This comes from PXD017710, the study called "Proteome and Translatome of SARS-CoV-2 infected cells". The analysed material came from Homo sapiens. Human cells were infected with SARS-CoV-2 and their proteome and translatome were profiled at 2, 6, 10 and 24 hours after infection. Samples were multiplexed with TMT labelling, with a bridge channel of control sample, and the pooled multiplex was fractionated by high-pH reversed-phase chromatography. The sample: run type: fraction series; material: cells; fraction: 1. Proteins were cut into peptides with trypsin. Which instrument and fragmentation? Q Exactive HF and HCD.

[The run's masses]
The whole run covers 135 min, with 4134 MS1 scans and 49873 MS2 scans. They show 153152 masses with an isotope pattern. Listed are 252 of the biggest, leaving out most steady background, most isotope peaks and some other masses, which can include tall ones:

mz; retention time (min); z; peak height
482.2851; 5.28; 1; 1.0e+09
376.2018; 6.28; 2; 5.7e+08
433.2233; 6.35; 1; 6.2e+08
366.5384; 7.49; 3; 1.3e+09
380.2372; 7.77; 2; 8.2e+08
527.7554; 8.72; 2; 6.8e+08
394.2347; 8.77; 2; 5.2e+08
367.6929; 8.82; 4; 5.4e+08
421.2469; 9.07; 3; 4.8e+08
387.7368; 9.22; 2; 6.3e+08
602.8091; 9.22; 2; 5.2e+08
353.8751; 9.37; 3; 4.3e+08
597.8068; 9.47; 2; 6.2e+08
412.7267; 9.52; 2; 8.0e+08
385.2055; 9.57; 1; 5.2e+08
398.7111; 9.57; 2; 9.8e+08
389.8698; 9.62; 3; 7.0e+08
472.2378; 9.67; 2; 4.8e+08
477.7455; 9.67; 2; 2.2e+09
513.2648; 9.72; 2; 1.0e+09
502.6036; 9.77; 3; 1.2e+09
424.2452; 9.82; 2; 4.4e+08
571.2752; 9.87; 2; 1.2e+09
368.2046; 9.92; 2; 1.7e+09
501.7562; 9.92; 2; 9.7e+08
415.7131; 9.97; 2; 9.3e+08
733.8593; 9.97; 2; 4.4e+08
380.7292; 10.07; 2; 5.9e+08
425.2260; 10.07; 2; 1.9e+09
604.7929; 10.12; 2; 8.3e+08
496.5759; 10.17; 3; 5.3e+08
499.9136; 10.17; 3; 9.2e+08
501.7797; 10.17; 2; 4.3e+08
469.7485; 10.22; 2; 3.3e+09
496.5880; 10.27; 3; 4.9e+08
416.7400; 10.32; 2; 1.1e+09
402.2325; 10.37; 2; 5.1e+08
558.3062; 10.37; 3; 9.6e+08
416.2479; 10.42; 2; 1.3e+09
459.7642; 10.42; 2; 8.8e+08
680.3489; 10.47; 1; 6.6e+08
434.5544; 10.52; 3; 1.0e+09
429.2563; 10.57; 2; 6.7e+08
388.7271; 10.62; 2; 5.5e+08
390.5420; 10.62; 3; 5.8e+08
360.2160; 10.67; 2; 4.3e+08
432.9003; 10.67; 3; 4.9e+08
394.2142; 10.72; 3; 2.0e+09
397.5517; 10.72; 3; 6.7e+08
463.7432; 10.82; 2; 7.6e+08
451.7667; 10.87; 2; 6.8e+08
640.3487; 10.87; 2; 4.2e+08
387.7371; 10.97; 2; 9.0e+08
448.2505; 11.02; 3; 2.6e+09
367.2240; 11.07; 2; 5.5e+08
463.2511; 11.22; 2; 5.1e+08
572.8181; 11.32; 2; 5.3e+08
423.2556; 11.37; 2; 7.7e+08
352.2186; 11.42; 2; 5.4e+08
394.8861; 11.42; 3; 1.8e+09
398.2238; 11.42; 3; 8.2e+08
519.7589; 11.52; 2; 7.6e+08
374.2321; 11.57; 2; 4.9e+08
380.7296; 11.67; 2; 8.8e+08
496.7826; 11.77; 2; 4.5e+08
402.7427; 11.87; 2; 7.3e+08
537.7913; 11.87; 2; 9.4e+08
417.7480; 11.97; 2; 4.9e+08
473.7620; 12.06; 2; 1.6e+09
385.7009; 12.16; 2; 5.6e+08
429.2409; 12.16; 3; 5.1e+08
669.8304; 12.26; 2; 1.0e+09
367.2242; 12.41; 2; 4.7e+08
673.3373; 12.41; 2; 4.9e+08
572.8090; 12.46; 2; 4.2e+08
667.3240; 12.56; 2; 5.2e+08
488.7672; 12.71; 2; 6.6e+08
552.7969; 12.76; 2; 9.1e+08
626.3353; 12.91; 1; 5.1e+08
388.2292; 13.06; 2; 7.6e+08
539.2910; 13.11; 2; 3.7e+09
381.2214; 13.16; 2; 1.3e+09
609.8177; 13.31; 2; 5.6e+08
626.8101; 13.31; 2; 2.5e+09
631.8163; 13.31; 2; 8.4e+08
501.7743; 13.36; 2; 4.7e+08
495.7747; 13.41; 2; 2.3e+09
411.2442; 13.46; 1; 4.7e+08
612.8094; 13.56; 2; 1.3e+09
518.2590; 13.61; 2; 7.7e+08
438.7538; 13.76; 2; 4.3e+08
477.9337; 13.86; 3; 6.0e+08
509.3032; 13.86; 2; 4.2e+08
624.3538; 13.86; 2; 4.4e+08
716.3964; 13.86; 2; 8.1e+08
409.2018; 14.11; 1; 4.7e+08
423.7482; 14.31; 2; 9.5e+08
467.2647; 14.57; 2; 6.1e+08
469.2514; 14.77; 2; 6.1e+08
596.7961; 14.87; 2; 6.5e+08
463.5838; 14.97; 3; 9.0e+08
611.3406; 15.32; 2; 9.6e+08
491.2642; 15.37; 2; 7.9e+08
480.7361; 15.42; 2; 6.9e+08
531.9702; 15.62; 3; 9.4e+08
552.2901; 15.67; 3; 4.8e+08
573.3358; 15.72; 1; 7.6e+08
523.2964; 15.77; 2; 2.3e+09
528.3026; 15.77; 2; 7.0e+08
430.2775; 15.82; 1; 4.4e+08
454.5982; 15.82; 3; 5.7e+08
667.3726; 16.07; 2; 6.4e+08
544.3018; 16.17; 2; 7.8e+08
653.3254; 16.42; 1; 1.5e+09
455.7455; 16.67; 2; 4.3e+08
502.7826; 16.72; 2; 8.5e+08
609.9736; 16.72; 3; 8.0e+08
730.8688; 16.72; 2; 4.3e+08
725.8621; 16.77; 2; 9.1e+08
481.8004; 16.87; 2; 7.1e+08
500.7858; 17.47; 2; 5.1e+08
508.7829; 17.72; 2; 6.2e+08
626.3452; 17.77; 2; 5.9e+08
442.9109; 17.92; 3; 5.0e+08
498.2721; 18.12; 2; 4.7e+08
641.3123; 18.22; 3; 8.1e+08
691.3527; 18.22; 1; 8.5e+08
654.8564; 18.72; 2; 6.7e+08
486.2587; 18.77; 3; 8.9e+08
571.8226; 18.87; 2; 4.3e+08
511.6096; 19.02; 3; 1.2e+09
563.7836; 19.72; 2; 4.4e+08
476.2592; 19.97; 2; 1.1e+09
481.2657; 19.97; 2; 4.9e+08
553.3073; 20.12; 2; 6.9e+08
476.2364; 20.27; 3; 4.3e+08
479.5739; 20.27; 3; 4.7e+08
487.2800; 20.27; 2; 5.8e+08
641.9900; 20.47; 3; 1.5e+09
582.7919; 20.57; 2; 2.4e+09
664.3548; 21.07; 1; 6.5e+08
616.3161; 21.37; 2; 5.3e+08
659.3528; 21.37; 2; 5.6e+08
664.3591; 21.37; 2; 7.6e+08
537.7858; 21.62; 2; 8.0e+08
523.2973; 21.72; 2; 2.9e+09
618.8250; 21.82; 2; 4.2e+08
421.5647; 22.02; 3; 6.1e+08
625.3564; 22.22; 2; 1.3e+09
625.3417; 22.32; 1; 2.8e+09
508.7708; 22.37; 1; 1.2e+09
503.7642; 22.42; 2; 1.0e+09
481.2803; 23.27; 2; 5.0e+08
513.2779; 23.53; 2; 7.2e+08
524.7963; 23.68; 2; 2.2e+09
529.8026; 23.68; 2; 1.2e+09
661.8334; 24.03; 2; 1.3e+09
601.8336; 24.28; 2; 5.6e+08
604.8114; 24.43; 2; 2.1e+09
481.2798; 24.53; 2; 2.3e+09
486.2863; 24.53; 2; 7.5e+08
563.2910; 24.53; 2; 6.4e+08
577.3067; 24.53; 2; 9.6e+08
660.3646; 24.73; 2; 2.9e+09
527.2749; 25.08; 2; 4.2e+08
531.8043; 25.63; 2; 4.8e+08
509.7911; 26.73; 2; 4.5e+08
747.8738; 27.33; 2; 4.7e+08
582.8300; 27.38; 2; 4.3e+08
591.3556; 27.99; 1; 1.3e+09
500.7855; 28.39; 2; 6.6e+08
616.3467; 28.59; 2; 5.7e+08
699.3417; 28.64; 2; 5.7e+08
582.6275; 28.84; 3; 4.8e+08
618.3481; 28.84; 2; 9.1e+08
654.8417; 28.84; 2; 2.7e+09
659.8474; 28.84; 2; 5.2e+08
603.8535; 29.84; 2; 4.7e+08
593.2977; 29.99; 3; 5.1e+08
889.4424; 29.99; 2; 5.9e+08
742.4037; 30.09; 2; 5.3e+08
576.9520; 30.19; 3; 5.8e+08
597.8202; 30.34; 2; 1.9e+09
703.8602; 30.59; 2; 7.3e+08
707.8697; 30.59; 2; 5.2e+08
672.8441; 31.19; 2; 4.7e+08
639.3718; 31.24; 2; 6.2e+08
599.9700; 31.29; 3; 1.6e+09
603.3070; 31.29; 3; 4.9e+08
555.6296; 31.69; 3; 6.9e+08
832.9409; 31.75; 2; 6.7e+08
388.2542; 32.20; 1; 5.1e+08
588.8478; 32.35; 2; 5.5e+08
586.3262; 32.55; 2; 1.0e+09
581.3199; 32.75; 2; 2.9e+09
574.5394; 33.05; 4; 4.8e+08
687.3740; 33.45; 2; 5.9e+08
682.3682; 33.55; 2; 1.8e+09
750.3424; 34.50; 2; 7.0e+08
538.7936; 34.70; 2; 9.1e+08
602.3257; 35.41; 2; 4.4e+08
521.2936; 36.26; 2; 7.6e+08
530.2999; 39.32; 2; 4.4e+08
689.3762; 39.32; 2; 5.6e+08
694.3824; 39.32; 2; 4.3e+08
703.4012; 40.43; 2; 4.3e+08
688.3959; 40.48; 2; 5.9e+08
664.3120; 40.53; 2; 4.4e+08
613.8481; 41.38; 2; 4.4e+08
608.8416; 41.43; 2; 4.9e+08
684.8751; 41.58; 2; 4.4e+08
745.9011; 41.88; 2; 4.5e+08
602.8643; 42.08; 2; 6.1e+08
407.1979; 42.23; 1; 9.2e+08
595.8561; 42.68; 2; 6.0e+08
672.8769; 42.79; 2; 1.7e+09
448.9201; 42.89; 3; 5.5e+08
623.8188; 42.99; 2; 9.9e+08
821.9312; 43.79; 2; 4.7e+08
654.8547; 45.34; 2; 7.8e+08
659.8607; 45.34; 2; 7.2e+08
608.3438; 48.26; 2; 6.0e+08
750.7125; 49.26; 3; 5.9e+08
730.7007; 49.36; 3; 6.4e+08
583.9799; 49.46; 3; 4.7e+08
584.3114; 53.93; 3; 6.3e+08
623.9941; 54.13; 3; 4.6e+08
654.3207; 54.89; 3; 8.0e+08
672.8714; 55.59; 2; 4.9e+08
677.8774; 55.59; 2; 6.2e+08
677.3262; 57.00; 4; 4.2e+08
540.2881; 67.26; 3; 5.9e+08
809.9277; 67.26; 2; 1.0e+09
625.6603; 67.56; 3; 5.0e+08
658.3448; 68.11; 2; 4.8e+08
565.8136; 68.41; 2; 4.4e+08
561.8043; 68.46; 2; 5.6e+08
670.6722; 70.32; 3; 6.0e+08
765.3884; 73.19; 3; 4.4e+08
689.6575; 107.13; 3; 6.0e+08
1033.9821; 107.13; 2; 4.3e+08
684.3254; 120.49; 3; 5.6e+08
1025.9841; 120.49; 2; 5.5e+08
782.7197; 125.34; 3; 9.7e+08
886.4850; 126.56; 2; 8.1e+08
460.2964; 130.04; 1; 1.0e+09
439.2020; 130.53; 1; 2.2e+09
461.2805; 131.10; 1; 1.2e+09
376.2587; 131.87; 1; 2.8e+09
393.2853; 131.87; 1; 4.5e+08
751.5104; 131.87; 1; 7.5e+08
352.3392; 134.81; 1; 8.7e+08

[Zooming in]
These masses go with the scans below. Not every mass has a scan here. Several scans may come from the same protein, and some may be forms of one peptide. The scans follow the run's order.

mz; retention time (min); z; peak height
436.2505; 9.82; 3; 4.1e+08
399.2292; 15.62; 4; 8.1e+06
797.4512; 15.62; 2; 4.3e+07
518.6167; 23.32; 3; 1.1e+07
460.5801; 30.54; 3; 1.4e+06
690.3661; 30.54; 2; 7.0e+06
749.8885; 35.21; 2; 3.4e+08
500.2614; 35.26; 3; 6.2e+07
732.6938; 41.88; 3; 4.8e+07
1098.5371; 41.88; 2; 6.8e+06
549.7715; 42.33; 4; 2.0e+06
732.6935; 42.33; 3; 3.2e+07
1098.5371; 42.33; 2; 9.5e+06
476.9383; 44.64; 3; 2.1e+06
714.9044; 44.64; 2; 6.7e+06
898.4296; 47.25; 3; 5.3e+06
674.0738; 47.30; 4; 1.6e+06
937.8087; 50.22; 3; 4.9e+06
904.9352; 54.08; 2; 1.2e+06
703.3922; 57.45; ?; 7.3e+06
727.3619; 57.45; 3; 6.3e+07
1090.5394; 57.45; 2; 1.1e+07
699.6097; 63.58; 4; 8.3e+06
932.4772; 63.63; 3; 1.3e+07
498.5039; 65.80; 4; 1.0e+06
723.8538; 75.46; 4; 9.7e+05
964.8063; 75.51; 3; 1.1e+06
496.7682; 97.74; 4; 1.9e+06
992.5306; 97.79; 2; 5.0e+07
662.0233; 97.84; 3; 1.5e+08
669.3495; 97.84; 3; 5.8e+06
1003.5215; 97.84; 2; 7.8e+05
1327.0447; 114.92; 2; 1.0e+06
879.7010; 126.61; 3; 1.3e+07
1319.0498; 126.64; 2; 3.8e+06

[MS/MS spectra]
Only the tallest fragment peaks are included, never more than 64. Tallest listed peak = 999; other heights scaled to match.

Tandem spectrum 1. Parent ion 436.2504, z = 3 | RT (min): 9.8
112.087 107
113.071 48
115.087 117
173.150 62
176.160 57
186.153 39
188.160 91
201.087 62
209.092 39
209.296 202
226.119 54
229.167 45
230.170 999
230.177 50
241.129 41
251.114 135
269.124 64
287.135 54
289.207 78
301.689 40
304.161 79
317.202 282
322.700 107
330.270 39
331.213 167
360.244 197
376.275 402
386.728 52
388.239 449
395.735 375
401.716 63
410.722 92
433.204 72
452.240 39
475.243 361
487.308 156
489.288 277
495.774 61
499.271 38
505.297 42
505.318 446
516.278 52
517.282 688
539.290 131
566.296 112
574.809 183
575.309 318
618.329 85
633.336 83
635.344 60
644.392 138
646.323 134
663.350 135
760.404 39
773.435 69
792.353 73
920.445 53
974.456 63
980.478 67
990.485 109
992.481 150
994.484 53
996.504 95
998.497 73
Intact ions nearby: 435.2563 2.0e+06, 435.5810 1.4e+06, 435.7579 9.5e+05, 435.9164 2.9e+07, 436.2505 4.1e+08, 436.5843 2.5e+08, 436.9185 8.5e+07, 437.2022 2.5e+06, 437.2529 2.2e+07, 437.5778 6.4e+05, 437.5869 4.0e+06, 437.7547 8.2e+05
Interpreted peaks:
376.28	y1
505.32	y2
331.21	y3++
395.74	y4++
495.77	y6++
317.20	b1
388.24	b2
517.28	b3
646.32	b4
401.72	b5++
487.31	y2-H2O
644.39	y3-NH3
322.70	y3-NH3++
773.44	y4-NH3
386.73	y4-H2O++
499.27	b3-H2O
289.21	a1
360.24	a2
489.29	a3
618.33	a4
201.09	AE internal
112.09	immonium R-NH3
230.17	tag ion
Proposed peptides:
* [TMT6plex]-SAEEREK[TMT6plex] (99%)
Protein: T-complex protein 1 subunit zeta (CCT6A, P40227)

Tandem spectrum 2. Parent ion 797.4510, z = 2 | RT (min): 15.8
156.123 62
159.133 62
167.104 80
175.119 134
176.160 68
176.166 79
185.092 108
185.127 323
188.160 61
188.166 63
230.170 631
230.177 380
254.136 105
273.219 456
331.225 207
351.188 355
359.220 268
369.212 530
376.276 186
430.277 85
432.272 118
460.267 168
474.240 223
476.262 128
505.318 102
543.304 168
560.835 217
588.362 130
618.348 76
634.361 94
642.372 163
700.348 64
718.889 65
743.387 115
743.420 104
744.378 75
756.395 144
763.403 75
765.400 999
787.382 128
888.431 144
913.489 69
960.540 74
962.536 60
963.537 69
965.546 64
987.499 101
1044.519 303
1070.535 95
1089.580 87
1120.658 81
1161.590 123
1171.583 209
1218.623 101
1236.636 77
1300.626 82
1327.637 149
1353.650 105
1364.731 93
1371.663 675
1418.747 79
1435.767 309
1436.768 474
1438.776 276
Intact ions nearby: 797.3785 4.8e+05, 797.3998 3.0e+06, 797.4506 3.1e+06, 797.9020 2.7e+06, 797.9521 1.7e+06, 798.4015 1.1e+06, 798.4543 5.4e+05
Interpreted peaks:
376.28	y1
505.32	y2
634.36	y3
763.40	y4
1120.66	y5
560.84	y5++
618.35	y6++
474.24	b2
960.54	b4
1089.58	b5
1218.62	b6
230.17	tag ion
Proposed peptides:
* [TMT6plex]-EDK[TMT6plex]EEEK[TMT6plex] (90%)
Protein: Heat shock protein HSP 90-alpha (HSP90AA1, P07900) (or a close relative)

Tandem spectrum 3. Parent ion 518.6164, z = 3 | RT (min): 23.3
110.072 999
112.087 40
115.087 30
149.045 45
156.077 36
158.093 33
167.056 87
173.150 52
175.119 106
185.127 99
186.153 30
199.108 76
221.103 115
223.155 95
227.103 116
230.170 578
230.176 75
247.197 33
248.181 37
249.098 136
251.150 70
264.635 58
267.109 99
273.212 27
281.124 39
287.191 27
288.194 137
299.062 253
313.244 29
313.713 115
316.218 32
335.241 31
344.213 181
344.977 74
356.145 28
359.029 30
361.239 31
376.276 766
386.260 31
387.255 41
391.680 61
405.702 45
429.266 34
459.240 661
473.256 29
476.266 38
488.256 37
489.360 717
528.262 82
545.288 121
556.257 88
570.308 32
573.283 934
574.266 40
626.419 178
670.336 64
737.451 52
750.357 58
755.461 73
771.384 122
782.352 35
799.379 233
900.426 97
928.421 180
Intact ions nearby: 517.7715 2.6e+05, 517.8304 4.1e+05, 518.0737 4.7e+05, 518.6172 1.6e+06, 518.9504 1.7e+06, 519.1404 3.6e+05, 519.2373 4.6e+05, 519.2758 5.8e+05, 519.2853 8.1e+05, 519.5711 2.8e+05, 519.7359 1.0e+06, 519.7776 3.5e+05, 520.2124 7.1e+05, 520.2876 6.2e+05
Interpreted peaks:
376.28	y1
489.36	y2
626.42	y3
313.71	y3++
755.46	y4
344.21	b1
459.24	b2
573.28	b3
670.34	b4
799.38	b5
928.42	b6
737.45	y4-H2O
556.26	b3-NH3
782.35	b5-NH3
316.22	a1
545.29	a3
771.38	a5
900.43	a6
199.11	PE-CO internal
223.16	HL-CO internal
227.10	PE internal
249.10	EH-H2O internal
251.15	HL internal
267.11	EH internal
356.15	PEE internal
110.07	immonium H
230.17	tag ion
Proposed peptides:
* [TMT6plex]-NDNPEEHLK[TMT6plex] (99%)
Protein: Transport and Golgi organization protein 1 homolog (MIA3, Q5JRA6)

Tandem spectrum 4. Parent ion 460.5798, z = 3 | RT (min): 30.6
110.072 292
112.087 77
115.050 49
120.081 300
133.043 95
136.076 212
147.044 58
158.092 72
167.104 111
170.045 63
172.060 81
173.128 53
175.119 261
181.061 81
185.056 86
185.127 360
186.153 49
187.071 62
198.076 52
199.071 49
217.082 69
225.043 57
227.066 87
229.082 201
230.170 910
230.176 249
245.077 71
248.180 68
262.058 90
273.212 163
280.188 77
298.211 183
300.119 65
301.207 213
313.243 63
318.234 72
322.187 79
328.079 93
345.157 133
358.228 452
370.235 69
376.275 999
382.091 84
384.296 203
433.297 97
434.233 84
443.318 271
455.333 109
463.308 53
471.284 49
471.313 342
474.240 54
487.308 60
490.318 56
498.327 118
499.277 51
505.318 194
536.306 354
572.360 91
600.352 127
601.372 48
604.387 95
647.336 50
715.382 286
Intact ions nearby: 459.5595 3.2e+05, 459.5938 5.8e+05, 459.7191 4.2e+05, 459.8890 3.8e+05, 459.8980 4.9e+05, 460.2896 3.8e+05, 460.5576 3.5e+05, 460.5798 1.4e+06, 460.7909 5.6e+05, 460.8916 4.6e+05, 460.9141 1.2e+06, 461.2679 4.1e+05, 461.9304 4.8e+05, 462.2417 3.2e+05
Interpreted peaks:
376.28	y1
536.31	y2
301.21	b1
358.23	b2
471.31	b3
600.35	b4
715.38	b5
647.34	y3-H2O
273.21	a1
443.32	a3
572.36	a4
133.04	immonium C(cam)
230.17	tag ion
Proposed peptides:
* [TMT6plex]-AGLEDEC[Carbamidomethyl]K[TMT6plex] (99%)
Protein: Transport and Golgi organization protein 1 homolog (MIA3, Q5JRA6)

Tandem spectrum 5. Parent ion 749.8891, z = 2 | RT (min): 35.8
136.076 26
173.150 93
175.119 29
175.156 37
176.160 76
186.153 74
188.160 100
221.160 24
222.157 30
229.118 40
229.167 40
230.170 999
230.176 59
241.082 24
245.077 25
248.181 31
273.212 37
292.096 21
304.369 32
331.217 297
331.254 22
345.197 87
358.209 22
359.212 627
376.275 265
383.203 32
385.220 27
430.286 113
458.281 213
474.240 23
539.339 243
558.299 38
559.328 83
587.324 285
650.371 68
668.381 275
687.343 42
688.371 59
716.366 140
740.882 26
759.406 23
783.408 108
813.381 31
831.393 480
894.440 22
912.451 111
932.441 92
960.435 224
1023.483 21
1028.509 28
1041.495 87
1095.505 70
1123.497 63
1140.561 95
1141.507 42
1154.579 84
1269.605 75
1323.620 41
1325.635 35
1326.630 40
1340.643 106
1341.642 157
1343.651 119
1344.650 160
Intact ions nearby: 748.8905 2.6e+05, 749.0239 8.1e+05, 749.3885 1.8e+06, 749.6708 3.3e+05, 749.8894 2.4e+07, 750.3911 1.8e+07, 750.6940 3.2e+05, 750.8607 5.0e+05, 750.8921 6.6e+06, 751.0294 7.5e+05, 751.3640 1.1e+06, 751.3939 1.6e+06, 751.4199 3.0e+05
Interpreted peaks:
376.28	y1
539.34	y2
668.38	y3
783.41	y4
912.45	y5
1041.50	y6
1140.56	y7
359.21	b1
458.28	b2
587.32	b3
716.37	b4
831.39	b5
960.44	b6
1123.50	b7
650.37	y3-H2O
383.20	y4-H2O++
894.44	y5-H2O
1023.48	y6-H2O
813.38	b5-H2O
331.22	a1
430.29	a2
559.33	a3
688.37	a4
932.44	a6
1095.51	a7
740.88	precursor-H2O++
229.12	VE internal
245.08	ED internal
136.08	immonium Y
230.17	tag ion
Proposed peptides:
* [TMT6plex]-EVEEDEYK[TMT6plex] (99%)
Protein: Endoplasmin (HSP90B1, P14625)

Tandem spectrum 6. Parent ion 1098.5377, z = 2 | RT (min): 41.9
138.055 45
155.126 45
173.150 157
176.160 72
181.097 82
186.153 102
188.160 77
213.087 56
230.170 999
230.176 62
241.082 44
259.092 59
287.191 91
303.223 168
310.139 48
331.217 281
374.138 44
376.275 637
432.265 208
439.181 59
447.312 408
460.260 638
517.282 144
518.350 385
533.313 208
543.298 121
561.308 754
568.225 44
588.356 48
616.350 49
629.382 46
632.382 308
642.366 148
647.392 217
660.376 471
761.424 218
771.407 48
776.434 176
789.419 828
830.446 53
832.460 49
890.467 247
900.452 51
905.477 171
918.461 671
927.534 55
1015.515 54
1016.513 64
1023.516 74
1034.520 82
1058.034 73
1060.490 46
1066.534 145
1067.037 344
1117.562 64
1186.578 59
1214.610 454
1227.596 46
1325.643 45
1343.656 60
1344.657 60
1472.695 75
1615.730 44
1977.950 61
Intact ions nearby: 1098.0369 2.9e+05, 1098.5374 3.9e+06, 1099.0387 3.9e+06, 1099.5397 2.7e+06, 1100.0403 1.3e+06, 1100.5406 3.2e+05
Interpreted peaks:
376.28	y1
447.31	y2
518.35	y3
647.39	y4
776.43	y5
905.48	y6
1034.52	y7
331.22	b1
460.26	b2
561.31	b3
660.38	b4
789.42	b5
918.46	b6
1015.52	b7
629.38	y4-H2O
1016.51	y7-H2O
1117.56	y8-CH4SO
1214.61	y9-CH4SO
1343.66	y10-CH4SO
1472.70	y11-CH4SO
543.30	b3-H2O
642.37	b4-H2O
771.41	b5-H2O
900.45	b6-H2O
1227.60	b9-CH4SO
303.22	a1
432.27	a2
533.31	a3
632.38	a4
761.42	a5
890.47	a6
1066.53	precursor-CH4SO++
241.08	EE-H2O internal
259.09	EE internal
374.14	EPM[Oxidation] internal
230.17	tag ion
1067.04	precursor-CH4SO++ isotope
1344.66	y10-CH4SO isotope
Proposed peptides:
* [TMT6plex]-TETVEEPM[Oxidation]EEEEAAK[TMT6plex] (99%)
Protein: Endoplasmin (HSP90B1, P14625)

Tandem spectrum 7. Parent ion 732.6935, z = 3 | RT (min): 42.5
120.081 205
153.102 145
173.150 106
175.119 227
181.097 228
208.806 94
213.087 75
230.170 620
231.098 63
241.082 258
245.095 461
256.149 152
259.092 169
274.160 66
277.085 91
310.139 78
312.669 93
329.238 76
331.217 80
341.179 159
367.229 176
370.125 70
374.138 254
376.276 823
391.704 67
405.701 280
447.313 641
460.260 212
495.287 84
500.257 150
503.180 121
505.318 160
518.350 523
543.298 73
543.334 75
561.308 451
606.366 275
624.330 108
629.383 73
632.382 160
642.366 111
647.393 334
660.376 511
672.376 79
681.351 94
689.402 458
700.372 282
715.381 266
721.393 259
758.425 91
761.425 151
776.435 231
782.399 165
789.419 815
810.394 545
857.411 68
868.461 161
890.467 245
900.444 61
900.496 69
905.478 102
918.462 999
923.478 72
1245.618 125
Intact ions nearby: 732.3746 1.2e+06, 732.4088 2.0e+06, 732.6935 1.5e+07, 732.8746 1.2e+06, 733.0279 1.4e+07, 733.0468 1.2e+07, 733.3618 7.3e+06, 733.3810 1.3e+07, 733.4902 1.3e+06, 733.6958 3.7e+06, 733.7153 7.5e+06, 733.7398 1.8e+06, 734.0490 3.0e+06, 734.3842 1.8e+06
The same neutral mass as scan 6, in a different charge state. Recurring here: that scan's b5, b6, y1, y2, y3, y4, y5 and y6.
Interpreted peaks:
376.28	y1
447.31	y2
518.35	y3
647.39	y4
776.44	y5
905.48	y6
331.22	b1
460.26	b2
561.31	b3
660.38	b4
789.42	b5
918.46	b6
629.38	y4-H2O
758.43	y5-H2O
543.30	b3-H2O
642.37	b4-H2O
900.44	b6-H2O
632.38	a4
761.43	a5
890.47	a6
213.09	ET-H2O internal
231.10	ET internal
241.08	EE-H2O internal
245.10	PM[Oxidation] internal
259.09	EE internal
277.09	M[Oxidation]E internal
374.14	EPM[Oxidation] internal
503.18	EEPM[Oxidation] internal
230.17	tag ion
Proposed peptides:
* [TMT6plex]-TETVEEPM[Oxidation]EEEEAAK[TMT6plex] (99%)
Protein: Endoplasmin (HSP90B1, P14625)

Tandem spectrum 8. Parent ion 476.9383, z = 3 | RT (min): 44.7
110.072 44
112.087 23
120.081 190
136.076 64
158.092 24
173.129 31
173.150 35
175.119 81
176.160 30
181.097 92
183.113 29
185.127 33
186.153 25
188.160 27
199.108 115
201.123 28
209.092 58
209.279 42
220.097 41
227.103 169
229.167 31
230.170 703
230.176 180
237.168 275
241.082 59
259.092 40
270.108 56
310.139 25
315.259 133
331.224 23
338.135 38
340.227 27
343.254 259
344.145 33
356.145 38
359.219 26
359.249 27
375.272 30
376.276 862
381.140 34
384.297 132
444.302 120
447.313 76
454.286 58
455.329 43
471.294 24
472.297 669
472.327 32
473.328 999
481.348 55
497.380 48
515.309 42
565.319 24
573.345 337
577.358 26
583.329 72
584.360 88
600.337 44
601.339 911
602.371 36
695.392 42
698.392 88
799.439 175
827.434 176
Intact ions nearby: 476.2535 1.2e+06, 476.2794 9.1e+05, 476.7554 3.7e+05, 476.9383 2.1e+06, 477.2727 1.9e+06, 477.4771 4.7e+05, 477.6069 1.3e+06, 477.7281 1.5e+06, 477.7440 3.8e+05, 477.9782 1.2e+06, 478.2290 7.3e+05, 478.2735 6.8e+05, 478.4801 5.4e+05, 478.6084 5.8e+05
Interpreted peaks:
376.28	y1
473.33	y2
237.17	y2++
602.37	y3
343.25	b1
472.30	b2
601.34	b3
698.39	b4
827.43	b5
359.25	y1-NH3
584.36	y3-H2O
454.29	b2-H2O
583.33	b3-H2O
315.26	a1
444.30	a2
573.35	a3
799.44	a5
199.11	EP-CO internal
209.09	EP-H2O internal
227.10	EP internal
241.08	EE-H2O internal
259.09	EE internal
338.14	EEP-H2O internal
356.15	EEP internal
230.17	tag ion
Proposed peptides:
* [TMT6plex]-LEEPEEPK[TMT6plex] (99%)
Protein: Eukaryotic translation initiation factor 3 subunit J (EIF3J, O75822)

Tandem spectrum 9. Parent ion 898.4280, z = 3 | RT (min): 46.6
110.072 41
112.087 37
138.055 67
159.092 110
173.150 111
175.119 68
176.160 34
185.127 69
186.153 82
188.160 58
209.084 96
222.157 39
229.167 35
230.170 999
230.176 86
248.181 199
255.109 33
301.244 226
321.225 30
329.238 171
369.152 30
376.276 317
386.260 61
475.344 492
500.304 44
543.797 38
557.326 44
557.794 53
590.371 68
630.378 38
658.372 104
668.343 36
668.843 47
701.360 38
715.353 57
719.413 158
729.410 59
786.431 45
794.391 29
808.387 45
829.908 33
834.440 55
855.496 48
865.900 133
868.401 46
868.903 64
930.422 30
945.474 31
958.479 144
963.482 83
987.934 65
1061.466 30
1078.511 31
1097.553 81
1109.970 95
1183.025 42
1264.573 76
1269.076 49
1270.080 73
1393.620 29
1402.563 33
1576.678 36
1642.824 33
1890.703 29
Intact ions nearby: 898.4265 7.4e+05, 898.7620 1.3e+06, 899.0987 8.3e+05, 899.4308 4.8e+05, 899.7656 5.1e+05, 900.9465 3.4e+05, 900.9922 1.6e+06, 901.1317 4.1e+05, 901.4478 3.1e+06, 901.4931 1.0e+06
Interpreted peaks:
376.28	y1
475.34	y2
590.37	y3
719.41	y4
834.44	y5
963.48	y6
1078.51	y7
1264.57	y9
1393.62	y10
868.40	y12++
1183.03	y21++
329.24	b1
386.26	b2
500.30	b4
557.33	b5
658.37	b6
729.41	b7
786.43	b8
958.48	b10
557.79	b11++
715.35	b13++
808.39	b15++
865.90	b16++
930.42	b17++
987.93	b18++
1109.97	b20++
945.47	y6-H2O
1097.55	b11-NH3
301.24	a1
630.38	a6
112.09	immonium R-NH3
159.09	immonium W
230.17	tag ion
868.90	y12++ isotope
Proposed peptides:
* [TMT6plex]-VGGGGTAGGDRWEGEDEDEDVK[TMT6plex] (99%)
Protein: Eukaryotic translation initiation factor 3 subunit J (EIF3J, O75822)

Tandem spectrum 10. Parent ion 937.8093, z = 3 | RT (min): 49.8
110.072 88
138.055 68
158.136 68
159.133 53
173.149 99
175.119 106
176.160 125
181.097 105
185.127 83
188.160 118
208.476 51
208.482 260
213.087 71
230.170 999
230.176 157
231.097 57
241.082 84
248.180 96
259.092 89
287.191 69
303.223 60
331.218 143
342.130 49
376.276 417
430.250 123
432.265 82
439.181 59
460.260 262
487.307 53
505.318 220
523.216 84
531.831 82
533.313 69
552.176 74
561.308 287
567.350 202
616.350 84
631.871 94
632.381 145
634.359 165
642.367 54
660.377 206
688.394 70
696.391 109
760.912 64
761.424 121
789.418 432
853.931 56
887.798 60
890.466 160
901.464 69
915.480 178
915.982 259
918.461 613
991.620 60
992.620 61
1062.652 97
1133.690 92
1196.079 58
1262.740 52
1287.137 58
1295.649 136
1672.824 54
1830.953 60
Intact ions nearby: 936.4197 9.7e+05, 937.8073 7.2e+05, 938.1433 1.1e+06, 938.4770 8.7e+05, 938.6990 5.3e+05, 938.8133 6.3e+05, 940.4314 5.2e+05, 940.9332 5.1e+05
Compared with scan 6, this peptide measures about 615.35 Da heavier. The peaks in common include scan 6's b1, b2, b3, b4, b5, b6 and y1. Shifted by that mass: scan 6's y2 to 1062.65 (y5 here), y3 to 1133.69 (y6 here), y4 to 1262.74 (y7 here).
Interpreted peaks:
376.28	y1
505.32	y2
634.36	y3
991.62	y4
1062.65	y5
531.83	y5++
1133.69	y6
567.35	y6++
1262.74	y7
631.87	y7++
696.39	y8++
760.91	y9++
331.22	b1
460.26	b2
561.31	b3
660.38	b4
789.42	b5
918.46	b6
487.31	y2-H2O
616.35	y3-H2O
642.37	b4-H2O
303.22	a1
432.27	a2
533.31	a3
632.38	a4
761.42	a5
890.47	a6
213.09	ET-H2O internal
231.10	ET internal
241.08	EE-H2O internal
259.09	EE internal
230.17	tag ion
992.62	y4 isotope
Proposed peptides:
* [TMT6plex]-TETVEEPM[Oxidation]EEEEAAK[TMT6plex]EEK[TMT6plex] (99%)
Protein: Endoplasmin (HSP90B1, P14625)

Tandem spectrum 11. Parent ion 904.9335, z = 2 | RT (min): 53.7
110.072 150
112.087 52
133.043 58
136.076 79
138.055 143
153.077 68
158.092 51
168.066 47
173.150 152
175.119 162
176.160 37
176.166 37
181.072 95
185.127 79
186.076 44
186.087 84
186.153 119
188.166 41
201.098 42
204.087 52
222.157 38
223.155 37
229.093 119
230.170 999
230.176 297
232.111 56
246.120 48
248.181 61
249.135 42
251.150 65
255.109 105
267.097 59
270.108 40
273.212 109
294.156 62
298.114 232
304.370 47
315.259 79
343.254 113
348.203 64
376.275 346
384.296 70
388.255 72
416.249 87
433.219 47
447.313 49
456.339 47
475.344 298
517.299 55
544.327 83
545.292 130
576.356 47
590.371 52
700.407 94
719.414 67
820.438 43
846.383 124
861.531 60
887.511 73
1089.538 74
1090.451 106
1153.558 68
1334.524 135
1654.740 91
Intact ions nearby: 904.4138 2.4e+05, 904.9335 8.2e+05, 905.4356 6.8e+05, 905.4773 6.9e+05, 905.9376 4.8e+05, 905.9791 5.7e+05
Against scan 9, the neutral mass is about 884.41 Da lighter. Recurring here: scan 9's y1, y2, y3 and y4.
Interpreted peaks:
376.28	y1
475.34	y2
590.37	y3
719.41	y4
416.25	b1
545.29	b2
846.38	b5
1090.45	b7
1334.52	b9
388.26	a1
517.30	a2
230.17	tag ion
Proposed peptides:
* [TMT6plex]-WEGEDEDEDVK[TMT6plex] (99%)
Protein: Eukaryotic translation initiation factor 3 subunit J (EIF3J, O75822)

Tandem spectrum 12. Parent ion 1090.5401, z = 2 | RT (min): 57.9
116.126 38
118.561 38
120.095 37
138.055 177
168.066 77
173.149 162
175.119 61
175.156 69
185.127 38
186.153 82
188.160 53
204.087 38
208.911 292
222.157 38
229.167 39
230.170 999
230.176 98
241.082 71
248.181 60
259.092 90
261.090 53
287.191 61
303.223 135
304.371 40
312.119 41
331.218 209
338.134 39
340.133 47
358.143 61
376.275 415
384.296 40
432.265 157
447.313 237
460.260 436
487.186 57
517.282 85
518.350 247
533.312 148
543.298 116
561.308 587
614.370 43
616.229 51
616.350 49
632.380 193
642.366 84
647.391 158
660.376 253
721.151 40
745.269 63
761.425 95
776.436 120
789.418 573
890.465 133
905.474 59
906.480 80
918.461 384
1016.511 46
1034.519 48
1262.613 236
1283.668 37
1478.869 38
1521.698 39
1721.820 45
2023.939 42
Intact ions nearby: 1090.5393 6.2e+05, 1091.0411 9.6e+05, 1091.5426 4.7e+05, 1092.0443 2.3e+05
Relative to scan 7, the neutral mass is about 15.99 Da lighter. Shared peaks include scan 7's b5, b6, y1, y2, y3, y4, y5 and y6.
Interpreted peaks:
376.28	y1
447.31	y2
518.35	y3
647.39	y4
776.44	y5
905.47	y6
1034.52	y7
1262.61	y9
331.22	b1
460.26	b2
561.31	b3
660.38	b4
789.42	b5
918.46	b6
1016.51	y7-H2O
543.30	b3-H2O
642.37	b4-H2O
303.22	a1
432.27	a2
533.31	a3
632.38	a4
761.43	a5
890.47	a6
241.08	EE-H2O internal
259.09	EE internal
261.09	ME internal
340.13	EPM-H2O internal
358.14	EPM internal
487.19	EEPM internal
616.23	PMEEE internal
745.27	PMEEEE internal
230.17	tag ion
Proposed peptides:
* [TMT6plex]-TETVEEPMEEEEAAK[TMT6plex] (99%)
Protein: Endoplasmin (HSP90B1, P14625)

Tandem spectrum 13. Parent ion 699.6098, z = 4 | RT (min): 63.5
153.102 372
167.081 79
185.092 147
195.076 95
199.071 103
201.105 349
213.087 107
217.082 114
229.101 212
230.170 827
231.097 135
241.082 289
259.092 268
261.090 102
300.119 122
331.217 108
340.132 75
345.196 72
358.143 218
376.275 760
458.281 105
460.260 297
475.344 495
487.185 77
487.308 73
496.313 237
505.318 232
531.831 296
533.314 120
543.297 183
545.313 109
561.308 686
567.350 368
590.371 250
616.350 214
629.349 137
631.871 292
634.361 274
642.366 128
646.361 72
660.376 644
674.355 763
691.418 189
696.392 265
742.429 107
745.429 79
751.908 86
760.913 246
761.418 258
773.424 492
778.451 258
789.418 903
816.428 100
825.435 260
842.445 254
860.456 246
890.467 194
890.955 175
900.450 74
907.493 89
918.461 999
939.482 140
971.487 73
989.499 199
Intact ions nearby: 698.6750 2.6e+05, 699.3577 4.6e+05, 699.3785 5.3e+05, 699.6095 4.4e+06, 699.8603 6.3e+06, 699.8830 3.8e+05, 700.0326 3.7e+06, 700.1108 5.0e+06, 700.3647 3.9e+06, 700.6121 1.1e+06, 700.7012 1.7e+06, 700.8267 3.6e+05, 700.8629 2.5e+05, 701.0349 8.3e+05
Relative to scan 10, the neutral mass is about 16.00 Da lighter. The peaks in common include that scan's y1, y2, y3, y5++, y6++, y7++, y8++ and y9++.
Interpreted peaks:
376.28	y1
505.32	y2
634.36	y3
496.31	y4++
531.83	y5++
567.35	y6++
631.87	y7++
696.39	y8++
760.91	y9++
825.44	y10++
890.96	y11++
939.48	y12++
331.22	b1
460.26	b2
561.31	b3
660.38	b4
789.42	b5
918.46	b6
487.31	y2-H2O
616.35	y3-H2O
751.91	y9-H2O++
816.43	y10-H2O++
543.30	b3-H2O
642.37	b4-H2O
900.45	b6-H2O
533.31	a3
761.42	a5
890.47	a6
201.11	PM-CO internal
213.09	ET-H2O internal
229.10	PM internal
231.10	ET internal
241.08	EE-H2O internal
259.09	EE internal
261.09	ME internal
340.13	EPM-H2O internal
358.14	EPM internal
487.19	EEPM internal
230.17	tag ion
Proposed peptides:
* [TMT6plex]-TETVEEPMEEEEAAK[TMT6plex]EEK[TMT6plex] (99%)
Protein: Endoplasmin (HSP90B1, P14625)
Further peaks fit a co-eluting peptide: [TMT6plex]-DLSEVSETTESTDVK[TMT6plex], 3+, precursor 700.03. Ions: b2 458.28, y2 475.34, b3 545.31, y3 590.37, b4 674.36, y4 691.42, b5 773.42, y5 778.45, b6 860.46, y6 907.49, b7 989.50

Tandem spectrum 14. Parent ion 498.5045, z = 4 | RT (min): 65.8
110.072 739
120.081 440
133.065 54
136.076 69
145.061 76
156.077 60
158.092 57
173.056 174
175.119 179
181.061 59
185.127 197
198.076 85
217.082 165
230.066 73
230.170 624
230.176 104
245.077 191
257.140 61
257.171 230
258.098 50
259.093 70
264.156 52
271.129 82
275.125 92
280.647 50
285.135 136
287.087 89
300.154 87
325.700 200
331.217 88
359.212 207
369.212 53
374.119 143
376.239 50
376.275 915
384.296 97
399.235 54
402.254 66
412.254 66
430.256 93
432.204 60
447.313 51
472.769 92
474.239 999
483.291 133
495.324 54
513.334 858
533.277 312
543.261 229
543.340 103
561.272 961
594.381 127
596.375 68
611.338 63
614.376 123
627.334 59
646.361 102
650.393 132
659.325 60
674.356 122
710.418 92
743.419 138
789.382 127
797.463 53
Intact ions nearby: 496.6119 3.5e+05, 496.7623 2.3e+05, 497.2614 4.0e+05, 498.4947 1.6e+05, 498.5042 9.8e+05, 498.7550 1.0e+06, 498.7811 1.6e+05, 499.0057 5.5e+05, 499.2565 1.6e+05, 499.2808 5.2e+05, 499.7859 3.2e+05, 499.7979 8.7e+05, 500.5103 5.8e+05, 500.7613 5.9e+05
Interpreted peaks:
376.28	y1
513.33	y2
257.17	y2++
650.39	y3
325.70	y3++
797.46	y4
399.24	y4++
472.77	y5++
659.33	y8++
359.21	b1
474.24	b2
561.27	b3
674.36	b4
789.38	b5
495.32	y2-H2O
543.26	b3-H2O
331.22	a1
533.28	a3
646.36	a4
217.08	DE-CO internal
245.08	DE internal
257.14	FH-CO internal
259.09	EE internal
275.13	HH internal
285.14	FH internal
374.12	DEE internal
432.20	FFH internal
110.07	immonium H
120.08	immonium F
230.17	tag ion
Proposed peptides:
* [TMT6plex]-EDSLDEEFFHHK[TMT6plex] (99%)
Protein: Transport and Golgi organization protein 1 homolog (MIA3, Q5JRA6)

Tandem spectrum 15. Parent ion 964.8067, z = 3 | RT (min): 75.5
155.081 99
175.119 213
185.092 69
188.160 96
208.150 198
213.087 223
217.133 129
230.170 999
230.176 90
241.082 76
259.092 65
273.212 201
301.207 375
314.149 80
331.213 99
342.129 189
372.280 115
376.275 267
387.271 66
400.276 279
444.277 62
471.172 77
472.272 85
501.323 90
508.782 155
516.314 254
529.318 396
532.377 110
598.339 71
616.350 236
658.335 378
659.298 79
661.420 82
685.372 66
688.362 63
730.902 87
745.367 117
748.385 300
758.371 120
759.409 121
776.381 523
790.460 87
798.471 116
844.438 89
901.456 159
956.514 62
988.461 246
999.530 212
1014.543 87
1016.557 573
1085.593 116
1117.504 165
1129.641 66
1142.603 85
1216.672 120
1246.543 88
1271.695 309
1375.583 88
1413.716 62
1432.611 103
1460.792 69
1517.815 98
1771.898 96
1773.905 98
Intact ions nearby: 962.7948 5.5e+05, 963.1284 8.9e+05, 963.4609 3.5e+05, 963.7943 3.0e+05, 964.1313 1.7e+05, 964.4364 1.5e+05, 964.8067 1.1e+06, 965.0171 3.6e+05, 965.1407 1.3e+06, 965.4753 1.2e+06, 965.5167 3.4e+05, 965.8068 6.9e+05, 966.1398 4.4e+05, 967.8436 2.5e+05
Interpreted peaks:
376.28	y1
532.38	y2
661.42	y3
331.21	y3++
790.46	y4
1016.56	y6
508.78	y6++
1129.64	y7
1216.67	y8
1460.79	y10
730.90	y10++
1517.82	y11
759.41	y11++
301.21	b1
400.28	b2
529.32	b3
616.35	b4
776.38	b5
988.46	b7
1117.50	b8
1246.54	b9
1375.58	b10
1432.61	b11
999.53	y6-NH3
598.34	b4-H2O
758.37	b5-H2O
273.21	a1
372.28	a2
501.32	a3
748.39	a5
155.08	GP internal
185.09	PD-CO internal
213.09	PD internal
241.08	EE-H2O internal
259.09	EE internal
342.13	PDE internal
471.17	PDEE internal
230.17	tag ion
Proposed peptides:
* [TMT6plex]-AVESC[Carbamidomethyl]PDEEEGPFSLPEEERK[TMT6plex] (99%)
Protein: Rho guanine nucleotide exchange factor 18 (ARHGEF18, Q6ZSZ5)

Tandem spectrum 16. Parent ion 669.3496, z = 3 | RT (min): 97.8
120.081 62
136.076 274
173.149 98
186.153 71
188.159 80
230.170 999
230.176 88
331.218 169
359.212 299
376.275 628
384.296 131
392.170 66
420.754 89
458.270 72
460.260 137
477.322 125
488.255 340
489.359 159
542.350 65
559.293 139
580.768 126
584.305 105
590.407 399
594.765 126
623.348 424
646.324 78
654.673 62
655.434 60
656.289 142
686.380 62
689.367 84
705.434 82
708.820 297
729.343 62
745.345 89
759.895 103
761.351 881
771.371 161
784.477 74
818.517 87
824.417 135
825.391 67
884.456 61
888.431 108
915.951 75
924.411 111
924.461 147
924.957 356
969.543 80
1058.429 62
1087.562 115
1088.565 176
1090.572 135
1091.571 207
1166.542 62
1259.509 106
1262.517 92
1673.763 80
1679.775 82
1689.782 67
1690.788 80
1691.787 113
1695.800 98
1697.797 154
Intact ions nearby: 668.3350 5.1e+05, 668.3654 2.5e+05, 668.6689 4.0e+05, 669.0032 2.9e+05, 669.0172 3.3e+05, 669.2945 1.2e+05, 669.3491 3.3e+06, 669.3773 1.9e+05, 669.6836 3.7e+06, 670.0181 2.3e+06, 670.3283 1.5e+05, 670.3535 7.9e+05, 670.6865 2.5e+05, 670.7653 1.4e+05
Interpreted peaks:
376.28	y1
489.36	y2
590.41	y3
420.75	y5++
969.54	y6
623.35	y8++
759.90	y11++
824.42	y12++
359.21	b1
488.26	b2
559.29	b3
646.32	b4
761.35	b5
924.41	b6
1166.54	b8
331.22	a1
460.26	a2
136.08	immonium Y
230.17	tag ion
Proposed peptides:
* [TMT6plex]-EEASDYLELDTIK[TMT6plex] with a sodium ion in place of a proton (+21.982 Da); the site is not settled (90%)
Protein: Endoplasmin (HSP90B1, P14625)

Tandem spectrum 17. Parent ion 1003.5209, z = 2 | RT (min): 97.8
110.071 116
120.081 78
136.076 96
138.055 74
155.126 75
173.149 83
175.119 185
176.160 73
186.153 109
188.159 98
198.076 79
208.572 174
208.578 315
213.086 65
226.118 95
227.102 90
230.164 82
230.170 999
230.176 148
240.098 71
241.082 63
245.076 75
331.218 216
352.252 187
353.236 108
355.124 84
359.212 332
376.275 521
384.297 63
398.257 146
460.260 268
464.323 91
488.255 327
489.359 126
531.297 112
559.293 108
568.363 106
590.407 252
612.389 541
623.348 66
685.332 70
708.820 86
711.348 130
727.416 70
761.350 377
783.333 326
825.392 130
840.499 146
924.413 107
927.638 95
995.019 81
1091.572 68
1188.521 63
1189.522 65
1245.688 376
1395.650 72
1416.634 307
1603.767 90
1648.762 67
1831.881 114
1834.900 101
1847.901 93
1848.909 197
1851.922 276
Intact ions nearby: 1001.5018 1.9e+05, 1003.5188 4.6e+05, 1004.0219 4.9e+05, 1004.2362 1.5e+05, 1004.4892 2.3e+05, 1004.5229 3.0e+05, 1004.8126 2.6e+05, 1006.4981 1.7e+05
The same neutral mass as scan 16, in a different charge state and at about the same time. The peaks in common include scan 16's b2, b3, b5, b6, y1, y2, y3 and y8++.
Interpreted peaks:
376.28	y1
489.36	y2
590.41	y3
727.42	y4
840.50	y5
1245.69	y8
623.35	y8++
359.21	b1
488.26	b2
559.29	b3
761.35	b5
924.41	b6
1416.63	b10
331.22	a1
460.26	a2
531.30	a3
136.08	immonium Y
230.17	tag ion
Proposed peptides:
* [TMT6plex]-EEASDYLELDTIK[TMT6plex], carrying a sodium ion in place of a proton (+21.982 Da) at an undetermined site (90%)
Protein: Endoplasmin (HSP90B1, P14625)

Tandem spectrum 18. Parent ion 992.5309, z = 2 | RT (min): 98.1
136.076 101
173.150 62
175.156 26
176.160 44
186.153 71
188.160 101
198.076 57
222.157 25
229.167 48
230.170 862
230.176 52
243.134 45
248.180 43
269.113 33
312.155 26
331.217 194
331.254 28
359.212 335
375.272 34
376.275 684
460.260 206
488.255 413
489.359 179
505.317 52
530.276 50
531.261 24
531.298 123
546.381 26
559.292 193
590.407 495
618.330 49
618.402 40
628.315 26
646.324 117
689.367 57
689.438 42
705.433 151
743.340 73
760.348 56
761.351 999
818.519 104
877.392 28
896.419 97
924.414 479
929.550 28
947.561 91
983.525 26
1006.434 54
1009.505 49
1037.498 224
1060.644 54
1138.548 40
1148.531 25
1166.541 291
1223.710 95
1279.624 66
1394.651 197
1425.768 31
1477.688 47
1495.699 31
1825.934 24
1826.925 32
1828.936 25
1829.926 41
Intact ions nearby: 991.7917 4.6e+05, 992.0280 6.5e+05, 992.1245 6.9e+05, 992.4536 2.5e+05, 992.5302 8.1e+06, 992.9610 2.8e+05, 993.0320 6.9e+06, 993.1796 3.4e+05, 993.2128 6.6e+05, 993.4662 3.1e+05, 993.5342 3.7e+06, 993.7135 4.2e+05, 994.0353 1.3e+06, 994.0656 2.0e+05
Compared with scan 16, this peptide measures about 21.98 Da lighter. Shared peaks include scan 16's b3, b4, b5, b6, b8, y1, y2 and y3. Shifted by that mass: that scan's y6 to 947.56.
Interpreted peaks:
376.28	y1
489.36	y2
590.41	y3
705.43	y4
818.52	y5
947.56	y6
1060.64	y7
1223.71	y8
1425.77	y10
359.21	b1
488.26	b2
559.29	b3
646.32	b4
761.35	b5
924.41	b6
1037.50	b7
1166.54	b8
1279.62	b9
1394.65	b10
1495.70	b11
929.55	y6-H2O
628.32	b4-H2O
743.34	b5-H2O
1148.53	b8-H2O
1477.69	b11-H2O
331.22	a1
460.26	a2
531.30	a3
618.33	a4
896.42	a6
1009.51	a7
1138.55	a8
983.53	precursor-H2O++
243.13	LE internal
136.08	immonium Y
230.17	tag ion
Proposed peptides:
* [TMT6plex]-EEASDYLELDTIK[TMT6plex] (99%)
Protein: Endoplasmin (HSP90B1, P14625)

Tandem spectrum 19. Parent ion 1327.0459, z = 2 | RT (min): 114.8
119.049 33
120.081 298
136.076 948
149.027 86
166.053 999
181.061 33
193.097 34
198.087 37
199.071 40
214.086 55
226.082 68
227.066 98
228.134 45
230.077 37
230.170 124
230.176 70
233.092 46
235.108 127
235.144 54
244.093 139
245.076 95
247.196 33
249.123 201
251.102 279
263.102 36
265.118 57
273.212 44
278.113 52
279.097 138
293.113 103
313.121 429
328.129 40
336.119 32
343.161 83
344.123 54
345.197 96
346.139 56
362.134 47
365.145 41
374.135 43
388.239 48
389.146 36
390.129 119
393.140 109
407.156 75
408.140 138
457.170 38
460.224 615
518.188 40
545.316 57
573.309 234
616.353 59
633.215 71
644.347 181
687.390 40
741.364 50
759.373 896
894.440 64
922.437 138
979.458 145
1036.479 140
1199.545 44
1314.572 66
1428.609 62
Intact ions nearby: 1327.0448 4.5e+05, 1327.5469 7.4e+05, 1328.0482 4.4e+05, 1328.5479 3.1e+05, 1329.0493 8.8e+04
Interpreted peaks:
166.05	y1
313.12	y2
345.20	b1
460.22	b2
573.31	b3
644.35	b4
759.37	b5
922.44	b6
979.46	b7
1036.48	b8
1199.55	b9
1314.57	b10
1428.61	b12
249.12	y2-CH4SO
741.36	b5-H2O
545.32	a3
616.35	a4
894.44	a6
227.07	ED-H2O internal
228.13	VQ internal
230.08	DGG internal
235.11	DF-CO internal
244.09	QD internal
245.08	ED internal
251.10	DY-CO internal
263.10	DF internal
265.12	YE-CO internal
278.11	YGG internal
279.10	DY internal
293.11	YE internal
336.12	DYG internal
343.16	VQD internal
390.13	DYE-H2O internal
393.14	DYGG internal
407.16	QDY internal
408.14	DYE internal
120.08	immonium F
136.08	immonium Y
230.17	tag ion
Proposed peptides:
* [TMT6plex]-DDLADYGGYDGGYVQDYEDFM[Oxidation] (99%)
Protein: Eukaryotic translation initiation factor 3 subunit J (EIF3J, O75822)

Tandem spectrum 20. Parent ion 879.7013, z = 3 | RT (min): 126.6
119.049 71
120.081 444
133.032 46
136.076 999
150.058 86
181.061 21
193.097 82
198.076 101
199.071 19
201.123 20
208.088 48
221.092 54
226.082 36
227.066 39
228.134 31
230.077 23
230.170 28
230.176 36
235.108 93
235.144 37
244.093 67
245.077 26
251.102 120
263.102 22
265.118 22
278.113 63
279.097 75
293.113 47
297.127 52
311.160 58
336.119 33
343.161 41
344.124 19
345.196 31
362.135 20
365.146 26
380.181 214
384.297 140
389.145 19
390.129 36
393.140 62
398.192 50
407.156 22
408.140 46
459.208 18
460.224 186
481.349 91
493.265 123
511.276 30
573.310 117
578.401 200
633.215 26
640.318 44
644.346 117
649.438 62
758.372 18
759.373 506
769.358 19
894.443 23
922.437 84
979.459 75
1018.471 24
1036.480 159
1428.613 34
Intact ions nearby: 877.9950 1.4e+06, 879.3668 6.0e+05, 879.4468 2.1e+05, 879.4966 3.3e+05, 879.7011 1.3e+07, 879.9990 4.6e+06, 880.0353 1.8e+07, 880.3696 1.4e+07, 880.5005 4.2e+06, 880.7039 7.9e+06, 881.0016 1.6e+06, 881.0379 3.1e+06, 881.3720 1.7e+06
Relative to scan 19, the neutral mass is about 16.00 Da lighter. The peaks in common include scan 19's b2, b3, b4, b5, b6, b7, b8 and b12. Moved by the same mass: that scan's y1 to 150.06, y2 to 297.13.
Interpreted peaks:
150.06	y1
297.13	y2
345.20	b1
460.22	b2
573.31	b3
644.35	b4
759.37	b5
922.44	b6
979.46	b7
1036.48	b8
1428.61	b12
1018.47	b8-H2O
894.44	a6
193.10	YG-CO internal
221.09	YG internal
227.07	ED-H2O internal
228.13	VQ internal
230.08	DGG internal
235.11	DF-CO internal
244.09	QD internal
245.08	ED internal
251.10	DY-CO internal
263.10	DF internal
265.12	YE-CO internal
278.11	YGG internal
279.10	DY internal
293.11	YE internal
336.12	DYG internal
343.16	VQD internal
390.13	DYE-H2O internal
393.14	DYGG internal
407.16	QDY internal
408.14	DYE internal
120.08	immonium F
136.08	immonium Y
230.17	tag ion
Proposed peptides:
* [TMT6plex]-DDLADYGGYDGGYVQDYEDFM (99%)
Protein: Eukaryotic translation initiation factor 3 subunit J (EIF3J, O75822)

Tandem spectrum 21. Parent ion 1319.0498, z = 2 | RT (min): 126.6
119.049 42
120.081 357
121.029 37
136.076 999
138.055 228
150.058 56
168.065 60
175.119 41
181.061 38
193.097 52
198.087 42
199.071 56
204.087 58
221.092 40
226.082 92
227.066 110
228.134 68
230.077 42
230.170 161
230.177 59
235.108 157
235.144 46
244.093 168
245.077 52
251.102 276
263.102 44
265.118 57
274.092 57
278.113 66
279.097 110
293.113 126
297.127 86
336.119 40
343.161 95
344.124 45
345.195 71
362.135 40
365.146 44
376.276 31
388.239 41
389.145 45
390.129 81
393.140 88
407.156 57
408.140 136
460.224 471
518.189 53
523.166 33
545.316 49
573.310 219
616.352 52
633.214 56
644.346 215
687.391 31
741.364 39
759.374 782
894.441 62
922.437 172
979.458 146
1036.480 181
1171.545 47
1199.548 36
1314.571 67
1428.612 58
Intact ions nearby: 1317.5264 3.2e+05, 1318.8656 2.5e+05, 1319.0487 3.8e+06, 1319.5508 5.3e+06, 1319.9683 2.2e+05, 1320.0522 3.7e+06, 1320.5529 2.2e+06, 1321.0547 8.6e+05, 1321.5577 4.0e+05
The same neutral mass as scan 20, in a different charge state and at about the same time. Recurring here: that scan's b4, b5, b6, b7, b8, b12, y1 and y2.
Interpreted peaks:
150.06	y1
297.13	y2
345.20	b1
460.22	b2
573.31	b3
644.35	b4
759.37	b5
922.44	b6
979.46	b7
1036.48	b8
1199.55	b9
1314.57	b10
1428.61	b12
741.36	b5-H2O
545.32	a3
616.35	a4
894.44	a6
1171.55	a9
193.10	YG-CO internal
221.09	YG internal
227.07	ED-H2O internal
228.13	VQ internal
230.08	DGG internal
235.11	DF-CO internal
244.09	QD internal
245.08	ED internal
251.10	DY-CO internal
263.10	DF internal
265.12	YE-CO internal
278.11	YGG internal
279.10	DY internal
293.11	YE internal
336.12	DYG internal
343.16	VQD internal
390.13	DYE-H2O internal
393.14	DYGG internal
407.16	QDY internal
408.14	DYE internal
523.17	DYED internal
120.08	immonium F
136.08	immonium Y
230.17	tag ion
Proposed peptides:
* [TMT6plex]-DDLADYGGYDGGYVQDYEDFM (99%)
Protein: Eukaryotic translation initiation factor 3 subunit J (EIF3J, O75822)

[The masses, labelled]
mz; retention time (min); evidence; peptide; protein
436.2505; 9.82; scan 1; [TMT6plex]-SAEEREK[TMT6plex]; CCT6A
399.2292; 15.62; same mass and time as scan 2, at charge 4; [TMT6plex]-EDK[TMT6plex]EEEK[TMT6plex]; HSP90AA1 (or a close relative)
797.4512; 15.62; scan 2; [TMT6plex]-EDK[TMT6plex]EEEK[TMT6plex]; HSP90AA1 (or a close relative)
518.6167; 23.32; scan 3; [TMT6plex]-NDNPEEHLK[TMT6plex]; MIA3
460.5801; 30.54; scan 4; [TMT6plex]-AGLEDEC[Carbamidomethyl]K[TMT6plex]; MIA3
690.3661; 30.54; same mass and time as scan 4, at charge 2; [TMT6plex]-AGLEDEC[Carbamidomethyl]K[TMT6plex]; MIA3
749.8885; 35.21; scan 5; [TMT6plex]-EVEEDEYK[TMT6plex]; HSP90B1
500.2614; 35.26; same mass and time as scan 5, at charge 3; [TMT6plex]-EVEEDEYK[TMT6plex]; HSP90B1
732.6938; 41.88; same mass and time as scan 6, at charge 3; [TMT6plex]-TETVEEPM[Oxidation]EEEEAAK[TMT6plex]; HSP90B1
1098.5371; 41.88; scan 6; [TMT6plex]-TETVEEPM[Oxidation]EEEEAAK[TMT6plex]; HSP90B1
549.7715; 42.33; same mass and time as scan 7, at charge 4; [TMT6plex]-TETVEEPM[Oxidation]EEEEAAK[TMT6plex]; HSP90B1
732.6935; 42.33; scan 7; [TMT6plex]-TETVEEPM[Oxidation]EEEEAAK[TMT6plex]; HSP90B1
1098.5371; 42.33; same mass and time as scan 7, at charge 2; [TMT6plex]-TETVEEPM[Oxidation]EEEEAAK[TMT6plex]; HSP90B1
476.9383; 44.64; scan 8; [TMT6plex]-LEEPEEPK[TMT6plex]; EIF3J
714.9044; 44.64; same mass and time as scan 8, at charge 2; [TMT6plex]-LEEPEEPK[TMT6plex]; EIF3J
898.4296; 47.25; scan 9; [TMT6plex]-VGGGGTAGGDRWEGEDEDEDVK[TMT6plex]; EIF3J
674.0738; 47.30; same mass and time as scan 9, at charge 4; [TMT6plex]-VGGGGTAGGDRWEGEDEDEDVK[TMT6plex]; EIF3J
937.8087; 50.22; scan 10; [TMT6plex]-TETVEEPM[Oxidation]EEEEAAK[TMT6plex]EEK[TMT6plex]; HSP90B1
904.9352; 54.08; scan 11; [TMT6plex]-WEGEDEDEDVK[TMT6plex]; EIF3J
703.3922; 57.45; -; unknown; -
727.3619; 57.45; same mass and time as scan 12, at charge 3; [TMT6plex]-TETVEEPMEEEEAAK[TMT6plex]; HSP90B1
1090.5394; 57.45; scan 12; [TMT6plex]-TETVEEPMEEEEAAK[TMT6plex]; HSP90B1
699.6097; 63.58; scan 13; [TMT6plex]-TETVEEPMEEEEAAK[TMT6plex]EEK[TMT6plex]; HSP90B1
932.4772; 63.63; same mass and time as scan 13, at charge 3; [TMT6plex]-TETVEEPMEEEEAAK[TMT6plex]EEK[TMT6plex]; HSP90B1
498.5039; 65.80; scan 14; [TMT6plex]-EDSLDEEFFHHK[TMT6plex]; MIA3
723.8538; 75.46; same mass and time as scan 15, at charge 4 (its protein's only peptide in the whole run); [TMT6plex]-AVESC[Carbamidomethyl]PDEEEGPFSLPEEERK[TMT6plex]; ARHGEF18 (rests on one peptide)
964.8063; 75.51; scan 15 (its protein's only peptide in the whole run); [TMT6plex]-AVESC[Carbamidomethyl]PDEEEGPFSLPEEERK[TMT6plex]; ARHGEF18 (rests on one peptide)
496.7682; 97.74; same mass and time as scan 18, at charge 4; [TMT6plex]-EEASDYLELDTIK[TMT6plex]; HSP90B1
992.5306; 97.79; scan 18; [TMT6plex]-EEASDYLELDTIK[TMT6plex]; HSP90B1
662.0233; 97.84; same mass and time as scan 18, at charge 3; [TMT6plex]-EEASDYLELDTIK[TMT6plex]; HSP90B1
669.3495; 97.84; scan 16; [TMT6plex]-EEASDYLELDTIK[TMT6plex] with a sodium ion in place of a proton (+21.982 Da); the site is not settled; HSP90B1
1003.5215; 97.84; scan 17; [TMT6plex]-EEASDYLELDTIK[TMT6plex] with a sodium ion in place of a proton (+21.982 Da); the site is not settled; HSP90B1
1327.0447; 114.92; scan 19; [TMT6plex]-DDLADYGGYDGGYVQDYEDFM[Oxidation]; EIF3J
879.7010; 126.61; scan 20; [TMT6plex]-DDLADYGGYDGGYVQDYEDFM; EIF3J
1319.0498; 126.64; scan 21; [TMT6plex]-DDLADYGGYDGGYVQDYEDFM; EIF3J

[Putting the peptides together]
- Scans 3, 4 and 14: 3 peptides of Transport and Golgi organization protein 1 homolog (MIA3, Q5JRA6). These scans cover residues 684-695, 855-863 and 1507-1514 of its 1907 residues.
- Scans 5, 6, 7, 10, 12, 13, 16, 17 and 18: 4 peptides of Endoplasmin (HSP90B1, P14625). These scans cover residues 253-265, 286-303 and 349-356 of its 803 residues.
- Scans 8, 9, 11, 19, 20 and 21: 4 peptides of Eukaryotic translation initiation factor 3 subunit J (EIF3J, O75822). These scans cover residues 28-49, 99-106 and 238-258 of its 258 residues.